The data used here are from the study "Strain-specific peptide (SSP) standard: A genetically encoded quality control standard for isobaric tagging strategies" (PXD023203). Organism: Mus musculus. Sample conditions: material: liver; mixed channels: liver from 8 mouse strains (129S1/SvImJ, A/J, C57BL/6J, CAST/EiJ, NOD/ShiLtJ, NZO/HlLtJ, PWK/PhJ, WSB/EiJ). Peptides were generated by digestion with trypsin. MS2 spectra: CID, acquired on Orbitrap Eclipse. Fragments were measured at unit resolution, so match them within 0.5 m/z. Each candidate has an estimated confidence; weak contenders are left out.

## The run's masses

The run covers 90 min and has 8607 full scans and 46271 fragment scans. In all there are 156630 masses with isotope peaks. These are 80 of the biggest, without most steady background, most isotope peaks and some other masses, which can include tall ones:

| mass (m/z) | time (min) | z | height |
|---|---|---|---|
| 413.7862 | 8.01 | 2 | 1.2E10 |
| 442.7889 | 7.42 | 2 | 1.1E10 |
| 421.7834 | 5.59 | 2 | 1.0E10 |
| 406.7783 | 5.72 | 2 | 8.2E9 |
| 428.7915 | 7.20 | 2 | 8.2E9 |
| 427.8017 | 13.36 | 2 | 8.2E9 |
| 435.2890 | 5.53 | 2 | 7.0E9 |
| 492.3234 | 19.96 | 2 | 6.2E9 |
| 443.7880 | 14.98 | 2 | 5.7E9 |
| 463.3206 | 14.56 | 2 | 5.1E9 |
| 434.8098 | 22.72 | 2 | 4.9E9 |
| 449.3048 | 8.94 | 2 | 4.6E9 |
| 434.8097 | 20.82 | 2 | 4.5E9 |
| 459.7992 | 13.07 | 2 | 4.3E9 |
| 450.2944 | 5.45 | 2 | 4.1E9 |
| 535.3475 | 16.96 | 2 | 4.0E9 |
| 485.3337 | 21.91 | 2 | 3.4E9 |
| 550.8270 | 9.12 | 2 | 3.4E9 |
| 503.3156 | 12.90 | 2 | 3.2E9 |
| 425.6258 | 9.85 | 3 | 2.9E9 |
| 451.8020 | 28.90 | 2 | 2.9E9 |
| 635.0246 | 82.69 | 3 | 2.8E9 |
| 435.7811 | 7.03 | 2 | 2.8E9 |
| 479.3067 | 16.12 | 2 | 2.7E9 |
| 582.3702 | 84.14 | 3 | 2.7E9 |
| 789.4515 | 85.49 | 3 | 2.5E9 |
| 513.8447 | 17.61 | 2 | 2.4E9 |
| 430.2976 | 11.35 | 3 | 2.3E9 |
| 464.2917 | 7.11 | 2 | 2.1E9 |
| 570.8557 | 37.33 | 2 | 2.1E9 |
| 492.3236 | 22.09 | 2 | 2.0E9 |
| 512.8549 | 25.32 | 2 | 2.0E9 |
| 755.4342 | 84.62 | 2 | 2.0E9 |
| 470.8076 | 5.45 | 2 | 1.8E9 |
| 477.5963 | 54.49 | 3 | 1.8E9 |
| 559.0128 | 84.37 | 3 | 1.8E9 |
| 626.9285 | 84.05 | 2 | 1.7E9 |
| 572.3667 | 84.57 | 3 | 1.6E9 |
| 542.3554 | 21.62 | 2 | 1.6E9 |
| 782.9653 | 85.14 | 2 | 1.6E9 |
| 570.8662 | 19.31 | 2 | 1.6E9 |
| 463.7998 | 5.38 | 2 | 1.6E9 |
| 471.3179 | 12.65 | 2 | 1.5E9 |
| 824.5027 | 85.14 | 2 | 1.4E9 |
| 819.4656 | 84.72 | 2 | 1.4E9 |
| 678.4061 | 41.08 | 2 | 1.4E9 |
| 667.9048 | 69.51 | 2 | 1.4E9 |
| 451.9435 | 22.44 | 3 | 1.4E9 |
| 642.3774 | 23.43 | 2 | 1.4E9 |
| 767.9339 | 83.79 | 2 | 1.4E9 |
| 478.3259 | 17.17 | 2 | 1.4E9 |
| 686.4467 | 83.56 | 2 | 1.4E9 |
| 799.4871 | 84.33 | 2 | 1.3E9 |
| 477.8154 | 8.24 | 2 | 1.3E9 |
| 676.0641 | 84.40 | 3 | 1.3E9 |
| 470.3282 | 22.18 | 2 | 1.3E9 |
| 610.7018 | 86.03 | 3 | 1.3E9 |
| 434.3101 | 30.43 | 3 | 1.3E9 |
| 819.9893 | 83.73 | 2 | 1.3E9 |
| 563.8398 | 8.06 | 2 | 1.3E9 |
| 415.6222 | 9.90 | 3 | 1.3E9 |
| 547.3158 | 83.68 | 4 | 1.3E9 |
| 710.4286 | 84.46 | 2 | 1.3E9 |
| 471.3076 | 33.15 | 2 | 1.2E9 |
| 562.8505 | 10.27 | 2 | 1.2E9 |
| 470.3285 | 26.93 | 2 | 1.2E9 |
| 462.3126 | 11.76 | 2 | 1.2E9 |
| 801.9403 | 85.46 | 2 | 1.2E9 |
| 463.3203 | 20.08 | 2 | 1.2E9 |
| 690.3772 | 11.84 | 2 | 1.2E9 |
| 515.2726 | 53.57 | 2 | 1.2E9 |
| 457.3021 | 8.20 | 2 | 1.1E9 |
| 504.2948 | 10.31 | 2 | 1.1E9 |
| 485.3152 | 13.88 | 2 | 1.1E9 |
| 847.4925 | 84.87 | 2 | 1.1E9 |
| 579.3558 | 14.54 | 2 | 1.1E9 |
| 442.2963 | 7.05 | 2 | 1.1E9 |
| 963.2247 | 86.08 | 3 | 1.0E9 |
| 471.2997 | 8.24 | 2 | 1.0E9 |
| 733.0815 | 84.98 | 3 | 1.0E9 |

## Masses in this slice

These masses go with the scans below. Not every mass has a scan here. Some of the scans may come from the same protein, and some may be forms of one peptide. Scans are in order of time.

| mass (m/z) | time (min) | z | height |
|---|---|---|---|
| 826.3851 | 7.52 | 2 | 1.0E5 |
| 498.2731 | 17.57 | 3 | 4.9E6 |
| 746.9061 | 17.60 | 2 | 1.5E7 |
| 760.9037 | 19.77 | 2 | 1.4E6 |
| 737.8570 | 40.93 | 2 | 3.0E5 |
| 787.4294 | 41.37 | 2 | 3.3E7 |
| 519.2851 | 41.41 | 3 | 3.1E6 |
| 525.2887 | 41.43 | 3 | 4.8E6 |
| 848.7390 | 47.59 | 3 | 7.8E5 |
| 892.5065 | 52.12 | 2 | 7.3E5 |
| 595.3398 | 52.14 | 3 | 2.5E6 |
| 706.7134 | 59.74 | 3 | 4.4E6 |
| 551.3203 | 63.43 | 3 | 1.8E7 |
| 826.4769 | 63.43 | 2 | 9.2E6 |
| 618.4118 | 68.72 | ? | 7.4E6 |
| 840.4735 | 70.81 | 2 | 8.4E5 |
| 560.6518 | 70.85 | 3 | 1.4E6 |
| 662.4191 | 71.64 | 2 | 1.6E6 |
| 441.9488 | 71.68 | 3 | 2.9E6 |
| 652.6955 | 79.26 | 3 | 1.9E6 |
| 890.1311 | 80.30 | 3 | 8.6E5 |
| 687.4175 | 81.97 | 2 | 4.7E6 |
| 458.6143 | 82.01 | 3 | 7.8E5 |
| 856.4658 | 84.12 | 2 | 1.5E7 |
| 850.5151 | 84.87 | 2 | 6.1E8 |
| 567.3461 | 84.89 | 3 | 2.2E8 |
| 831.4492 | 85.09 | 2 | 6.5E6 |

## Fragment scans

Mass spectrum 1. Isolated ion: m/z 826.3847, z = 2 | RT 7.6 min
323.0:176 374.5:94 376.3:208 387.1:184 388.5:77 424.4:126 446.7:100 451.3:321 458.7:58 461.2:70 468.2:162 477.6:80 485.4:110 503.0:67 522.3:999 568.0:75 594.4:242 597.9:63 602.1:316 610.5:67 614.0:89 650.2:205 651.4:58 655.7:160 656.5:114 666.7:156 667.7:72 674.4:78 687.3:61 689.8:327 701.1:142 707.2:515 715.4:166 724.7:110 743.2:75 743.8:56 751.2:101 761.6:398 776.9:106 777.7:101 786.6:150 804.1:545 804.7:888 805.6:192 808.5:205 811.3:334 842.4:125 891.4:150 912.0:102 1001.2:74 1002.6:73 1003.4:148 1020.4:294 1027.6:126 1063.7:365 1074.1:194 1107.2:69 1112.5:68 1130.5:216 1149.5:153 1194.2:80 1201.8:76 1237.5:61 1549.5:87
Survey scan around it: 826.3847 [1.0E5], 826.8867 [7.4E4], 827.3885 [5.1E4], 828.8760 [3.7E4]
Annotated peaks:
- 451.3: y1
- 503.0: b4
- 522.3: y2
- 614.0: b5-H2O
- 650.2: y3
- 707.2: y4
- 743.2: b6-H2O
- 761.6: y11++ or b6
- 786.6: y5-H2O
- 804.7: y5
- 805.6: y5 isotope
- 891.4: y6
- 1002.6: y7-H2O
- 1020.4: y7
- 1112.5: b10-H2O
- 1130.5: b10
- 1149.5: y8
Proposed peptide: EEDEEESPGQAK[TMTpro]
Estimated probability: 0.99
Source protein: Calreticulin (Calr, P14211)

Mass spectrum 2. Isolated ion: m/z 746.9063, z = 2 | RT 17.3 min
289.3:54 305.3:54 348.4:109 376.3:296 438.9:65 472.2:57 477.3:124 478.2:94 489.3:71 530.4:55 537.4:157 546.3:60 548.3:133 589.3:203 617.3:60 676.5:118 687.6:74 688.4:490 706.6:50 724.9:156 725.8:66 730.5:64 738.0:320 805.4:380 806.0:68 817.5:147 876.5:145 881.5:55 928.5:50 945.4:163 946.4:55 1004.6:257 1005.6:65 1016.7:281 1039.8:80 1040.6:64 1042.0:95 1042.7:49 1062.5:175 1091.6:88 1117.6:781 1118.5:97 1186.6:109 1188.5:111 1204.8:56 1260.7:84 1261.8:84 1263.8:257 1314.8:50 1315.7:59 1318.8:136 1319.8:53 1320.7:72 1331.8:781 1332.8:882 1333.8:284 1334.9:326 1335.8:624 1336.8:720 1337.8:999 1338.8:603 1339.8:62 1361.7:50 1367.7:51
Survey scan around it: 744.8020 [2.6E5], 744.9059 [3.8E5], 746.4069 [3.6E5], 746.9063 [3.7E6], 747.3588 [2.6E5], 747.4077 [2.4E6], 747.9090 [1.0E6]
Annotated peaks:
- 289.3: y3
- 348.4: a1
- 376.3: b1
- 472.2: y5-NH3
- 477.3: b2
- 489.3: y5
- 530.4: b3-H2O
- 548.3: b3
- 617.3: y6
- 676.5: b4
- 688.4: y7
- 738.0: p-H2O++
- 805.4: b5
- 817.5: y8
- 876.5: b6
- 928.5: y9-NH3
- 945.4: y9
- 946.4: y9 isotope
- 1004.6: b7
- 1005.6: b7 isotope
- 1016.7: y10
- 1091.6: b8
- 1117.6: y11
- 1118.5: y11 isotope
- 1186.6: b9-H2O
- 1204.8: b9
- 1261.8: b10
- 1318.8: b11
- 1319.8: b11 isotope
Proposed peptide: [TMTpro]-ATAQEAQSLGGR
Estimated probability: 0.99
Source protein: Dehydrogenase/reductase SDR family member 1 (Dhrs1, Q99L04)

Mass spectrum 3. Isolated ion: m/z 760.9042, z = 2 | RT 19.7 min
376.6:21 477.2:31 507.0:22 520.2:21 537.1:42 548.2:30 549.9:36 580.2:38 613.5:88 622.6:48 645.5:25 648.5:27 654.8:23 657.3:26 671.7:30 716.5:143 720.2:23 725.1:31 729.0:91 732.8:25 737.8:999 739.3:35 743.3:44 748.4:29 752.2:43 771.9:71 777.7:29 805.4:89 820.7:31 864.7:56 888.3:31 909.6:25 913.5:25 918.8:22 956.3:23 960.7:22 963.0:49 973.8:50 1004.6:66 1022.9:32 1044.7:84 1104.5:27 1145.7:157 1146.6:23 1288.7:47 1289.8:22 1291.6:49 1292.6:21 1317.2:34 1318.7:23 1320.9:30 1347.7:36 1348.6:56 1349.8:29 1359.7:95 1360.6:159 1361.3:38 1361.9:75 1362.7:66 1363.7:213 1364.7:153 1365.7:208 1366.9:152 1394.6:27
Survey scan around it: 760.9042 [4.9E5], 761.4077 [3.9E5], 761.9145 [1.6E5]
Annotated peaks:
- 645.5: y6
- 648.5: a4
- 716.5: y7
- 752.2: p-H2O++
- 805.4: b5
- 1004.6: b7
- 1044.7: y10
- 1145.7: y11
- 1146.6: y11 isotope
- 1289.8: b10
Proposed peptide: [TMTpro]-ATAQEAQS[Formyl]LGGR
Estimated probability: 0.35
Alternative assignments: anything else (0.65)
Source protein: Dehydrogenase/reductase SDR family member 1 (Dhrs1, Q99L04), if the peptide is right

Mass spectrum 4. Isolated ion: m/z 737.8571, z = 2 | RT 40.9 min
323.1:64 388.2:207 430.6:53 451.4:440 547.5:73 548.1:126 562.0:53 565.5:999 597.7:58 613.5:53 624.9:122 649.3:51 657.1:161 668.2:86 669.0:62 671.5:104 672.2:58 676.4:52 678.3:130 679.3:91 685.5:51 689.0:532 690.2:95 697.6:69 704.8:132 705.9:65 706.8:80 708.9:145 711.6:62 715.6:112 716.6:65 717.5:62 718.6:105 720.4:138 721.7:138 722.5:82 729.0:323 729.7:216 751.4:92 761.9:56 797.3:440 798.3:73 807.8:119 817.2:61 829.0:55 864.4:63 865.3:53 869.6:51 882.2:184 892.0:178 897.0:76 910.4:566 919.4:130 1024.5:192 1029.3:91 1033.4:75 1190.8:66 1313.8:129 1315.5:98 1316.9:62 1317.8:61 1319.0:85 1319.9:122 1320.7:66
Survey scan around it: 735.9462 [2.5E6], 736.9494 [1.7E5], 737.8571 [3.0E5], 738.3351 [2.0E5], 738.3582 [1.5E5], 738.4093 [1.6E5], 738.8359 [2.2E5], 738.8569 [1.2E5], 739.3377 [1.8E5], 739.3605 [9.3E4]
Annotated peaks: -
Proposed peptide: unidentified

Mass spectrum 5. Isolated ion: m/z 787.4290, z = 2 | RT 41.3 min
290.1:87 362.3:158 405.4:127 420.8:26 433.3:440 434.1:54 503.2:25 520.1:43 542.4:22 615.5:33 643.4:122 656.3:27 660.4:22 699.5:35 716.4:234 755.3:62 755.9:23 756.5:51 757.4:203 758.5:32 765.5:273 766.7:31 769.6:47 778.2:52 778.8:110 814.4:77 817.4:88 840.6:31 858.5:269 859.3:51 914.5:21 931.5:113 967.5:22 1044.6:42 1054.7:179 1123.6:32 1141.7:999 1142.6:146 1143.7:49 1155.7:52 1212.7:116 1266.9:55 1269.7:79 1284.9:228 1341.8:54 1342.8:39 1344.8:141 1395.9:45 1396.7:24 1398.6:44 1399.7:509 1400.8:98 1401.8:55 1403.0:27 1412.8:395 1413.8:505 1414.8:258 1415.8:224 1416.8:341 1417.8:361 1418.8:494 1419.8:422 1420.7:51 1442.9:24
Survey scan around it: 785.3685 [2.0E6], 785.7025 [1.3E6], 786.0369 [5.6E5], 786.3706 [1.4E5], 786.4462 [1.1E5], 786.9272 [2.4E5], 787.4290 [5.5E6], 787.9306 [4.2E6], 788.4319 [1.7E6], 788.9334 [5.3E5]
Annotated peaks:
- 290.1: y2
- 362.3: b1
- 405.4: a2
- 433.3: b2
- 503.2: y4-NH3
- 615.5: a4
- 643.4: b4
- 699.5: y6-NH3
- 716.4: y6
- 757.4: b5
- 758.5: b5 isotope
- 817.4: y7
- 840.6: b6-H2O
- 858.5: b6
- 859.3: b6 isotope
- 914.5: y8-NH3
- 931.5: y8
- 1044.6: y9
- 1054.7: b8
- 1123.6: y10-H2O
- 1141.7: y10
- 1142.6: y10 isotope
- 1155.7: b9
- 1212.7: y11
- 1284.9: b10
- 1399.7: b11
- 1400.8: b11 isotope
Proposed peptide: [TMTpro]-GAPLNTPVTEDR
Estimated probability: 0.99
Source protein: Electron transfer flavoprotein-ubiquinone oxidoreductase, mitochondrial (Etfdh, Q921G7)

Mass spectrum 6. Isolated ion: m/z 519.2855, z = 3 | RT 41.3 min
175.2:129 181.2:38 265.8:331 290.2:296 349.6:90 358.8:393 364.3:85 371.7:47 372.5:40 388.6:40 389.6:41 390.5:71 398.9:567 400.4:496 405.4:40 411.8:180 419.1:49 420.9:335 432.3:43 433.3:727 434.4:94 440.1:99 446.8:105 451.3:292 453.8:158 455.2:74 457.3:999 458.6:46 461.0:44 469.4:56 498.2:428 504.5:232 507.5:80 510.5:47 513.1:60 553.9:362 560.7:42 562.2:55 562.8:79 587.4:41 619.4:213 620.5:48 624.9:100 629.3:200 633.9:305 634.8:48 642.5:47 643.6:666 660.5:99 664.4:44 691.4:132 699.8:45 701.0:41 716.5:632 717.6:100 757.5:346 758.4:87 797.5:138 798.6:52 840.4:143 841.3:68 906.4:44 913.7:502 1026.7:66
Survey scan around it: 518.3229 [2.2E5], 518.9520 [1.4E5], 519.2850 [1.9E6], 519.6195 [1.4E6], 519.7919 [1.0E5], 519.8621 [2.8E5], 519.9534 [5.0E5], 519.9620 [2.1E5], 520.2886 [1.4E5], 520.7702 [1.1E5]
Against scan 5, this peptide measures about 18.01 Da lighter. Recurring here: scan 5's b2, b4, b5, y2 and y6. Moved by the same mass: that scan's b6 to 840.4, y8 to 913.7, y9 to 1026.7.
Annotated peaks:
- 175.2: y1
- 290.2: y2
- 358.8: y6++
- 400.4: y7++
- 405.4: a2
- 411.8: b6-H2O++
- 419.1: y3
- 420.9: b6++
- 433.3: b2
- 434.4: b2 isotope
- 457.3: y8++
- 469.4: b7++
- 619.4: y5
- 620.5: y5 isotope
- 624.9: b10-H2O++
- 633.9: b10++
- 643.6: b4
- 691.4: b11++
- 716.5: y6
- 717.6: y6 isotope
- 757.5: b5
- 758.4: b5 isotope
- 840.4: b6
- 841.3: b6 isotope
- 913.7: y8
- 1026.7: y9
Proposed peptide: [TMTpro]-GAPLNT[Dehydrated]PVTEDR
Estimated probability: 0.90
Source protein: Electron transfer flavoprotein-ubiquinone oxidoreductase, mitochondrial (Etfdh, Q921G7)

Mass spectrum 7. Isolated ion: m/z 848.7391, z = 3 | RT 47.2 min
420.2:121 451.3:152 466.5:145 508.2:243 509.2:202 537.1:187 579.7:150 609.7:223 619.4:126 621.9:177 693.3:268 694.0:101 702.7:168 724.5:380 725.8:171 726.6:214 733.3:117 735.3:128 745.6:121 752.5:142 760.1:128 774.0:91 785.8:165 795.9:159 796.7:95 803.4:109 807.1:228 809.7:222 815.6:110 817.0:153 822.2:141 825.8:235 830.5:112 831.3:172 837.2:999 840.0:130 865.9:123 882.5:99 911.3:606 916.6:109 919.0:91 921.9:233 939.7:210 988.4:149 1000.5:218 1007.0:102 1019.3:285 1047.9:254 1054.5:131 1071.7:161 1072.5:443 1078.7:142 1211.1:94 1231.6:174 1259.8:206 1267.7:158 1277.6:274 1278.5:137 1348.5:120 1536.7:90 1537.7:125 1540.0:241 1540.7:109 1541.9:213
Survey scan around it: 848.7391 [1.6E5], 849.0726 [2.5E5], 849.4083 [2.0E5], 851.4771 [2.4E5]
Annotated peaks:
- 609.7: y3
- 702.7: b11++
- 724.5: y4
- 825.8: y5
- 911.3: b15++
- 939.7: y6
- 1019.3: b17++
- 1047.9: b18++
- 1071.7: b7
- 1259.8: b9
Proposed peptide: [TMTpro]-SC[Carbamidomethyl]SGVEFSTSGSS[Formyl]NTDTGK[TMTpro]
Estimated probability: 0.65
Alternative assignments: [TMTpro]-SC[Carbamidomethyl]SGVEFSTSGS[Formyl]SNTDTGK[TMTpro] (0.10); [TMTpro]-SC[Carbamidomethyl]SGVEFSTS[Formyl]GSSNTDTGK[TMTpro] (0.05); anything else (0.20)
These differ only in where the modification sits.
Source protein: Non-selective voltage-gated ion channel VDAC2 (Vdac2, Q60930)

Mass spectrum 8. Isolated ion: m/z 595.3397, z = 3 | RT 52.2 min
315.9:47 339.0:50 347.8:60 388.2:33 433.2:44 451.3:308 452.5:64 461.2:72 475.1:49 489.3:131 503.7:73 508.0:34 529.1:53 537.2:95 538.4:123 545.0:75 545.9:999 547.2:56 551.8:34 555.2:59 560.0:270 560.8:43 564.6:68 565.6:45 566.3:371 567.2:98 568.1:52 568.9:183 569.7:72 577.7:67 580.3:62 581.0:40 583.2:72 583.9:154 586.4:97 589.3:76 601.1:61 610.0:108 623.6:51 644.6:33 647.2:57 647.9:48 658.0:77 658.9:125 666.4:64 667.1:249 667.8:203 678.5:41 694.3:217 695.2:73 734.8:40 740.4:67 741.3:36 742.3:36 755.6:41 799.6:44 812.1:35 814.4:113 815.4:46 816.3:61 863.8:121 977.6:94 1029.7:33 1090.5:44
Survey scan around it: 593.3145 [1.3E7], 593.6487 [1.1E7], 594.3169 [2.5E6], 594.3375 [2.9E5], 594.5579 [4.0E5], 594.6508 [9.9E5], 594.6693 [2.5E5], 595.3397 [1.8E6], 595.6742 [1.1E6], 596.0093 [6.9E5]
Annotated peaks:
- 451.3: y1
- 489.3: b6++
- 537.2: b7-H2O++ or b7-NH3++
- 545.9: b7++
- 566.3: y2
- 567.2: y2 isotope
- 610.0: b8++
- 647.2: b3
- 694.3: y3
- 695.2: y3 isotope
- 977.6: b6
- 1090.5: b7
Proposed peptide: [TMTpro]-QLTSENLQS[Formyl]K[TMTpro]
Estimated probability: 0.90
Source protein: Electron transfer flavoprotein-ubiquinone oxidoreductase, mitochondrial (Etfdh, Q921G7)

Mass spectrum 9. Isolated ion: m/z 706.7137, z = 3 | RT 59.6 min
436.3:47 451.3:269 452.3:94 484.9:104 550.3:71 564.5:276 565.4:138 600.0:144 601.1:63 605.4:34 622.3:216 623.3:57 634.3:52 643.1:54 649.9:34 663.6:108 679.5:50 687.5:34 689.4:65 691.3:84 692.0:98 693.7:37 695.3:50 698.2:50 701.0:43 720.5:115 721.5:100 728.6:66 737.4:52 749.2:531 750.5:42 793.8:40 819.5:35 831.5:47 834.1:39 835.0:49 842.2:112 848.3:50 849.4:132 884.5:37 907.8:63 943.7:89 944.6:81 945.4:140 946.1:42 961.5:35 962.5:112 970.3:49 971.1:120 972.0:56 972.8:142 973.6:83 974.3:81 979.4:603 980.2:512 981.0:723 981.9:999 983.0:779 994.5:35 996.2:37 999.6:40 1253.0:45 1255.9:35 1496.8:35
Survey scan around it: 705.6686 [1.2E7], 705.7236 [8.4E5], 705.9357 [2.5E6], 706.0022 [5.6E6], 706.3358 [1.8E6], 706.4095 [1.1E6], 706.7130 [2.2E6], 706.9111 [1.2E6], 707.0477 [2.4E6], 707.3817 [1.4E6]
Annotated peaks:
- 436.3: b1
- 451.3: y1
- 452.3: y1 isotope
- 550.3: b2
- 605.4: y3-NH3
- 622.3: y3
- 623.3: y3 isotope
- 663.6: b3
- 691.3: b10++ or y10-H2O++
- 701.0: p-H2O+++
- 720.5: b4
- 728.6: y11++
- 737.4: y4
- 749.2: b11++
- 819.5: b5
- 842.2: y13++
- 1496.8: b11
Proposed peptide: [TMTpro]-MNLGVGAYRDDNGK[TMTpro]
Estimated probability: 0.99
Source protein: Aspartate aminotransferase, mitochondrial (Got2, P05202)

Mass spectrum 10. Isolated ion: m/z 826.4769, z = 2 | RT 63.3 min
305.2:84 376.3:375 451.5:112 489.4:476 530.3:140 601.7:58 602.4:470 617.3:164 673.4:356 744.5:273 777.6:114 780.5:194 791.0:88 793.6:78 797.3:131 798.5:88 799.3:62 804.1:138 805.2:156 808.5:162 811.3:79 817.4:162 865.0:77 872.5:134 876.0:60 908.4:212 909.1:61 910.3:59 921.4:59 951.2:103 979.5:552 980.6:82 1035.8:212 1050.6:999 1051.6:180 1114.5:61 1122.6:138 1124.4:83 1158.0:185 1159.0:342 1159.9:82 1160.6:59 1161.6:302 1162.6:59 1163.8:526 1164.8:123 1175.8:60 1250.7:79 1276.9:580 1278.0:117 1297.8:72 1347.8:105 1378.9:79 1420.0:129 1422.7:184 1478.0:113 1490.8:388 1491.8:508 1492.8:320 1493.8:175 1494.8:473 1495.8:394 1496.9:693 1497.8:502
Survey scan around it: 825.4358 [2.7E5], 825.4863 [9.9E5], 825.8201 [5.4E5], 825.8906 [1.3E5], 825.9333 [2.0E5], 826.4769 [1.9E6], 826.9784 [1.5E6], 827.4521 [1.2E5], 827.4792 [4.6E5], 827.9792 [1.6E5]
Annotated peaks:
- 376.3: b1
- 489.4: b2
- 530.3: y5
- 602.4: b3
- 617.3: y6
- 673.4: b4
- 744.5: b5
- 780.5: y7
- 817.4: p-H2O++
- 872.5: b6
- 908.4: y8
- 979.5: y9
- 980.6: y9 isotope
- 1035.8: b7
- 1050.6: y10
- 1051.6: y10 isotope
- 1122.6: b8
- 1163.8: y11
- 1164.8: y11 isotope
- 1250.7: b10
- 1276.9: y12
- 1278.0: y12 isotope
- 1378.9: b11
- 1478.0: b12
Proposed peptide: [TMTpro]-ALIAAQYSGAQVR
Estimated probability: 0.99
Source protein: Elongation factor 1-gamma (Eef1g, Q9D8N0)

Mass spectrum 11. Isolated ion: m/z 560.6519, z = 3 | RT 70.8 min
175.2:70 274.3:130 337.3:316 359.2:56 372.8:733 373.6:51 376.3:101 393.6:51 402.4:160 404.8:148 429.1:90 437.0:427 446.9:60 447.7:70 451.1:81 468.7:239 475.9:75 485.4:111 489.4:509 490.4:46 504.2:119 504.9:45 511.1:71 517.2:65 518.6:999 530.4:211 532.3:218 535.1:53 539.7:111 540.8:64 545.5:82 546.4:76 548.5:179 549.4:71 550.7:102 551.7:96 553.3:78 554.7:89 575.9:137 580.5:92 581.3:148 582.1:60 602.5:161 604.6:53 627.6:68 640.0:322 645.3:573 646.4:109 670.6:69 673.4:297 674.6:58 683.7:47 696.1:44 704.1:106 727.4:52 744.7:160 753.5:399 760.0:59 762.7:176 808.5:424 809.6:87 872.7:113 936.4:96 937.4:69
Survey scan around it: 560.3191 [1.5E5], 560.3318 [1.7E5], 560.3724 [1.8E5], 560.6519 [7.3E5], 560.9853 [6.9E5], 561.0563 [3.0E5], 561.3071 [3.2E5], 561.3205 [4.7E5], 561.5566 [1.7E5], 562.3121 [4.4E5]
Against scan 10, the neutral mass is about 27.99 Da heavier. Recurring here: scan 10's b1, b2, b3, b4, b6 and y5. Shifted by that mass: scan 10's y6 to 645.3, y7 to 808.5, y8 to 936.4.
Annotated peaks:
- 175.2: y1
- 274.3: y2
- 337.3: b4++
- 372.8: b5++
- 376.3: b1
- 402.4: y3
- 404.8: y7++
- 437.0: b6++
- 468.7: y8++
- 489.4: b2
- 490.4: b2 isotope
- 504.2: y9++
- 518.6: b7++
- 530.4: y5
- 575.9: b8++
- 602.5: b3
- 604.6: b9++
- 640.0: b10++
- 645.3: y6
- 646.4: y6 isotope
- 673.4: b4
- 704.1: b11++
- 744.7: b5 or b12-H2O++
- 753.5: b12++
- 808.5: y7
- 809.6: y7 isotope
- 872.7: b6
- 936.4: y8
- 937.4: y8 isotope
Proposed peptide: [TMTpro]-ALIAAQYS[Formyl]GAQVR
Estimated probability: 0.90
Source protein: Elongation factor 1-gamma (Eef1g, Q9D8N0)

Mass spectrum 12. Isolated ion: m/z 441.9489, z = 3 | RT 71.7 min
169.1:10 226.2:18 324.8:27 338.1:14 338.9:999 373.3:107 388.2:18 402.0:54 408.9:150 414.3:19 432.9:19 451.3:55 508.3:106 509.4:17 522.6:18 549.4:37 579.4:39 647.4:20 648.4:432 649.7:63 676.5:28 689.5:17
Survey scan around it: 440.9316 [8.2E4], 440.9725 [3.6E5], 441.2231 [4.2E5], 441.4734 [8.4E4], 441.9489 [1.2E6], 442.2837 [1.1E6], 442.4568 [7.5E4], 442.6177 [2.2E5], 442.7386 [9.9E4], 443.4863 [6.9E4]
Annotated peaks:
- 324.8: b3++
- 338.9: y4++
- 373.3: b4++
- 408.9: b5++
- 451.3: y1
- 508.3: y2
- 509.4: y2 isotope
- 549.4: b2
- 579.4: y3
- 648.4: b3
- 676.5: y4
Proposed peptide: [TMTpro]-LMVPAGK[TMTpro]
Estimated probability: 0.99
Source protein: Dehydrogenase/reductase SDR family member 1 (Dhrs1, Q99L04)

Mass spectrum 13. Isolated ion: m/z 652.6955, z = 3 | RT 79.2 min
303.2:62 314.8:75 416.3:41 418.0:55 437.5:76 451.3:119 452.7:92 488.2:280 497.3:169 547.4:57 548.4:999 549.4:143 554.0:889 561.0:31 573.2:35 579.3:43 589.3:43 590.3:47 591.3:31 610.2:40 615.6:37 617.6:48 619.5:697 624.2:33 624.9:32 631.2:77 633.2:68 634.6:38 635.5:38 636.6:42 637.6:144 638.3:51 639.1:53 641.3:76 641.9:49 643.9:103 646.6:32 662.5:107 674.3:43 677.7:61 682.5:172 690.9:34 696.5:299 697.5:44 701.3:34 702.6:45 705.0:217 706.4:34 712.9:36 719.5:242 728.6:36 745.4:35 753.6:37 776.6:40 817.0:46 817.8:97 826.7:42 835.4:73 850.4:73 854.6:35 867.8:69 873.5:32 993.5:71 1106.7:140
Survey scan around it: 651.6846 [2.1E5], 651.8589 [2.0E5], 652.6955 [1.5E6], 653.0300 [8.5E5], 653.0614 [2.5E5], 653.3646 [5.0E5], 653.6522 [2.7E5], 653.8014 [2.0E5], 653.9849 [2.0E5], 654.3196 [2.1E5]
Annotated peaks:
- 451.3: y1
- 452.7: b7-H2O++
- 488.2: b8-H2O++
- 497.3: b8++
- 548.4: y2
- 549.4: y2 isotope
- 554.0: b9++
- 590.3: b3
- 619.5: b10++
- 662.5: y3
- 705.0: b12++
- 719.5: y4
- 835.4: b6
- 993.5: b8
- 1106.7: b9
Proposed peptide: [TMTpro]-GDLSSASAIMGNPK[TMTpro]
Estimated probability: 0.99
Source protein: Hemoglobin subunit beta-2 (Hbb-b2, P02089) (or a close relative)

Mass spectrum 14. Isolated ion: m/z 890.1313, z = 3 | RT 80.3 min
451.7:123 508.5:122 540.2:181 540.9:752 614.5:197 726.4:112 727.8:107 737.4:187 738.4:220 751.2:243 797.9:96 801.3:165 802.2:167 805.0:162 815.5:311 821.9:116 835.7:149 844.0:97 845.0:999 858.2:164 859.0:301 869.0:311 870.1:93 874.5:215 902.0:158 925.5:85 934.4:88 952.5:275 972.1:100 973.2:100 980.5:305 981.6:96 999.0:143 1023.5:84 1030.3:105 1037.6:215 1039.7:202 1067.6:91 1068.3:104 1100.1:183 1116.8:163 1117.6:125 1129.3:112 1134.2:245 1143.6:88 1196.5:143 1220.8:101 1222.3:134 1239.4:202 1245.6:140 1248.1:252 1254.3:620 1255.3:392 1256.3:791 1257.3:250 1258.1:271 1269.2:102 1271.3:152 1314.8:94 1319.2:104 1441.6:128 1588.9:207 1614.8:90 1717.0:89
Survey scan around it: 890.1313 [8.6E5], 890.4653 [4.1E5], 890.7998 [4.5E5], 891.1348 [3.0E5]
Annotated peaks:
- 451.7: y1
- 508.5: y2
- 540.9: b4++
- 614.5: b5++
- 726.4: y4
- 737.4: b8++
- 859.0: b10++
- 952.5: y6
- 972.1: b12++
- 1037.6: b13++
- 1067.6: y7
- 1314.8: b6
- 1441.6: y11
- 1588.9: y12
- 1717.0: b10
Proposed peptide: [TMTpro]-MK[TMTpro]PDFSSAES[Formyl]PEMSGK[TMTpro]
Estimated probability: 0.45
Alternative assignments: [TMTpro]-MK[TMTpro]PDFSS[Formyl]AESPEMSGK[TMTpro] (0.30); [TMTpro]-MK[TMTpro]PDFS[Formyl]SAESPEMSGK[TMTpro] (0.10); anything else (0.15)
These differ only in where the modification sits.
Source protein: Dehydrogenase/reductase SDR family member 1 (Dhrs1, Q99L04)

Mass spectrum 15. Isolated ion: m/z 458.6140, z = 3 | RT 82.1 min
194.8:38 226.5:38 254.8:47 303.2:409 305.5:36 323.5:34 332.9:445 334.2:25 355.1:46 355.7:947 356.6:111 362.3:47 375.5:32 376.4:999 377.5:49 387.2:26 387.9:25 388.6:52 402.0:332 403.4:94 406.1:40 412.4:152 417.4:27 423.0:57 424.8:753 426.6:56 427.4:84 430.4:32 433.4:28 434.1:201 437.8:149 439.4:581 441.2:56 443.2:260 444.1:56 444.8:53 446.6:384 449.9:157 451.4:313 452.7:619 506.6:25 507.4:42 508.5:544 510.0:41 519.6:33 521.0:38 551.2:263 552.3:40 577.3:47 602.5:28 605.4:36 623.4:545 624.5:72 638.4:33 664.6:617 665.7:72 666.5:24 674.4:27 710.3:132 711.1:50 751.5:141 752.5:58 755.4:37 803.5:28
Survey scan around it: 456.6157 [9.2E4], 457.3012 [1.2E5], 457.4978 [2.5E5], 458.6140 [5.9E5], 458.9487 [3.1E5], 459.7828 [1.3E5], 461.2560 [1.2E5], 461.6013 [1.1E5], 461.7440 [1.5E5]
Annotated peaks:
- 355.7: y4++
- 376.4: b4++
- 403.4: y5-H2O++
- 412.4: y5++
- 424.8: b5-H2O++
- 434.1: b5++
- 451.4: y1
- 452.7: p-H2O+++
- 508.5: y2
- 551.2: b2
- 552.3: b2 isotope
- 605.4: y3-H2O
- 623.4: y3
- 624.5: y3 isotope
- 664.6: b3
- 665.7: b3 isotope
- 710.3: y4
- 751.5: b4
- 752.5: b4 isotope
Proposed peptide: [TMTpro]-FVLSS[Formyl]GK[TMTpro]
Estimated probability: 0.90
Source protein: Calreticulin (Calr, P14211)

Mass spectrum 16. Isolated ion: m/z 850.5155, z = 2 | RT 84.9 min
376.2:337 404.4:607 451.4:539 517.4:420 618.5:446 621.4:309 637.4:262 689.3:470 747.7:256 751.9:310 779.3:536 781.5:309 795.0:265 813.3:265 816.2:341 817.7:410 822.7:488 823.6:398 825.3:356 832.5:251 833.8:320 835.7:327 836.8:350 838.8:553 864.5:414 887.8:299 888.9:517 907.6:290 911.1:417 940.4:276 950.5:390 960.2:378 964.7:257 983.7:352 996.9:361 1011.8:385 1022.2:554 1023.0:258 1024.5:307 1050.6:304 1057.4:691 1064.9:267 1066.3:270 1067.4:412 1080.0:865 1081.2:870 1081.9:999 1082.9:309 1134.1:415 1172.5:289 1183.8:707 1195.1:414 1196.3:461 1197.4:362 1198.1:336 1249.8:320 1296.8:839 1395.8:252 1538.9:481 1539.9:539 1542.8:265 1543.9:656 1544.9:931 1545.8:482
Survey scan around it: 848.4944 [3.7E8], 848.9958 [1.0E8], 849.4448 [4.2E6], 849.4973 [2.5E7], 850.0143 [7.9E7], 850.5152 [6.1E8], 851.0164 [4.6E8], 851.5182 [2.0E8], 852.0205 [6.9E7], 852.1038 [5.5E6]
Annotated peaks:
- 404.4: b1
- 451.4: y1
- 517.4: b2
- 618.5: b3
- 621.4: y3
- 864.5: y5
- 1011.8: y6
- 1183.8: y8
- 1249.8: b9
- 1296.8: y9
Proposed peptide: [TMTpro]-VITAFNEGLK[TMTpro]
Estimated probability: 0.99
Source protein: Hemoglobin subunit beta-2 (Hbb-b2, P02089) (or a close relative)

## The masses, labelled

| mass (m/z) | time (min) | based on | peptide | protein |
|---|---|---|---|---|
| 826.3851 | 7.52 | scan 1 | EEDEEESPGQAK[TMTpro] | Calr |
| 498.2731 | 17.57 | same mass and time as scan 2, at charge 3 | [TMTpro]-ATAQEAQSLGGR | Dhrs1 |
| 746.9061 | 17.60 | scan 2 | [TMTpro]-ATAQEAQSLGGR | Dhrs1 |
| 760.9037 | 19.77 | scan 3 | [TMTpro]-ATAQEAQS[Formyl]LGGR (only a guess) | Dhrs1, if the peptide is right |
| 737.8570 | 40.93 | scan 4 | no label | - |
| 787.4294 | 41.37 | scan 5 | [TMTpro]-GAPLNTPVTEDR | Etfdh |
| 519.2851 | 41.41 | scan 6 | [TMTpro]-GAPLNT[Dehydrated]PVTEDR | Etfdh |
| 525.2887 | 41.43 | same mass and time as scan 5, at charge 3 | [TMTpro]-GAPLNTPVTEDR | Etfdh |
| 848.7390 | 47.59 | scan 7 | [TMTpro]-SC[Carbamidomethyl]SGVEFSTSGSS[Formyl]NTDTGK[TMTpro] (site uncertain) | Vdac2 |
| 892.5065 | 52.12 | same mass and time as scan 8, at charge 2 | [TMTpro]-QLTSENLQS[Formyl]K[TMTpro] | Etfdh |
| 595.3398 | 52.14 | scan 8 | [TMTpro]-QLTSENLQS[Formyl]K[TMTpro] | Etfdh |
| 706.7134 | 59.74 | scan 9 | [TMTpro]-MNLGVGAYRDDNGK[TMTpro] | Got2 |
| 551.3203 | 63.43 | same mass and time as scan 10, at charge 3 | [TMTpro]-ALIAAQYSGAQVR | Eef1g |
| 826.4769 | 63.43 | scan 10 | [TMTpro]-ALIAAQYSGAQVR | Eef1g |
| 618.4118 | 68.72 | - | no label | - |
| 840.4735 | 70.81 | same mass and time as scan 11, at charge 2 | [TMTpro]-ALIAAQYS[Formyl]GAQVR | Eef1g |
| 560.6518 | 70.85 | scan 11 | [TMTpro]-ALIAAQYS[Formyl]GAQVR | Eef1g |
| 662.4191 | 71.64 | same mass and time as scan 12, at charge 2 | [TMTpro]-LMVPAGK[TMTpro] | Dhrs1 |
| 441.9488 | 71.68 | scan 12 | [TMTpro]-LMVPAGK[TMTpro] | Dhrs1 |
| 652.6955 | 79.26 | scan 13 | [TMTpro]-GDLSSASAIMGNPK[TMTpro] | Hbb-b2 (or a close relative) |
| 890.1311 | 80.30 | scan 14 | [TMTpro]-MK[TMTpro]PDFSSAES[Formyl]PEMSGK[TMTpro] (site uncertain) | Dhrs1 |
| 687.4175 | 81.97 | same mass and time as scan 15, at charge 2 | [TMTpro]-FVLSS[Formyl]GK[TMTpro] | Calr |
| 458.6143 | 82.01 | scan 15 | [TMTpro]-FVLSS[Formyl]GK[TMTpro] | Calr |
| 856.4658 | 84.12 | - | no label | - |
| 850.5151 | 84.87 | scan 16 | [TMTpro]-VITAFNEGLK[TMTpro] | Hbb-b2 (or a close relative) |
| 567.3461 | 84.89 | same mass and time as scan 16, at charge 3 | [TMTpro]-VITAFNEGLK[TMTpro] | Hbb-b2 (or a close relative) |
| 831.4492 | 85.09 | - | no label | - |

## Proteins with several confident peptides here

- Scans 1 and 15: 2 peptides of Calreticulin (Calr, P14211). These scans cover residues 49-55 and 402-413 of its 416 residues.
- Scans 2, 12 and 14: 3 peptides of Dehydrogenase/reductase SDR family member 1 (Dhrs1, Q99L04). These scans cover residues 46-57, 137-143 and 219-234 of its 313 residues. Scan 3 may belong here too.
- Scans 5, 6 and 8: 2 peptides of Electron transfer flavoprotein-ubiquinone oxidoreductase, mitochondrial (Etfdh, Q921G7). These scans cover residues 134-145 and 416-425 of its 616 residues.
- Scans 13 and 16: 2 peptides of Hemoglobin subunit beta-2 (Hbb-b2, P02089). These scans cover residues 47-60 and 68-77 of its 147 residues.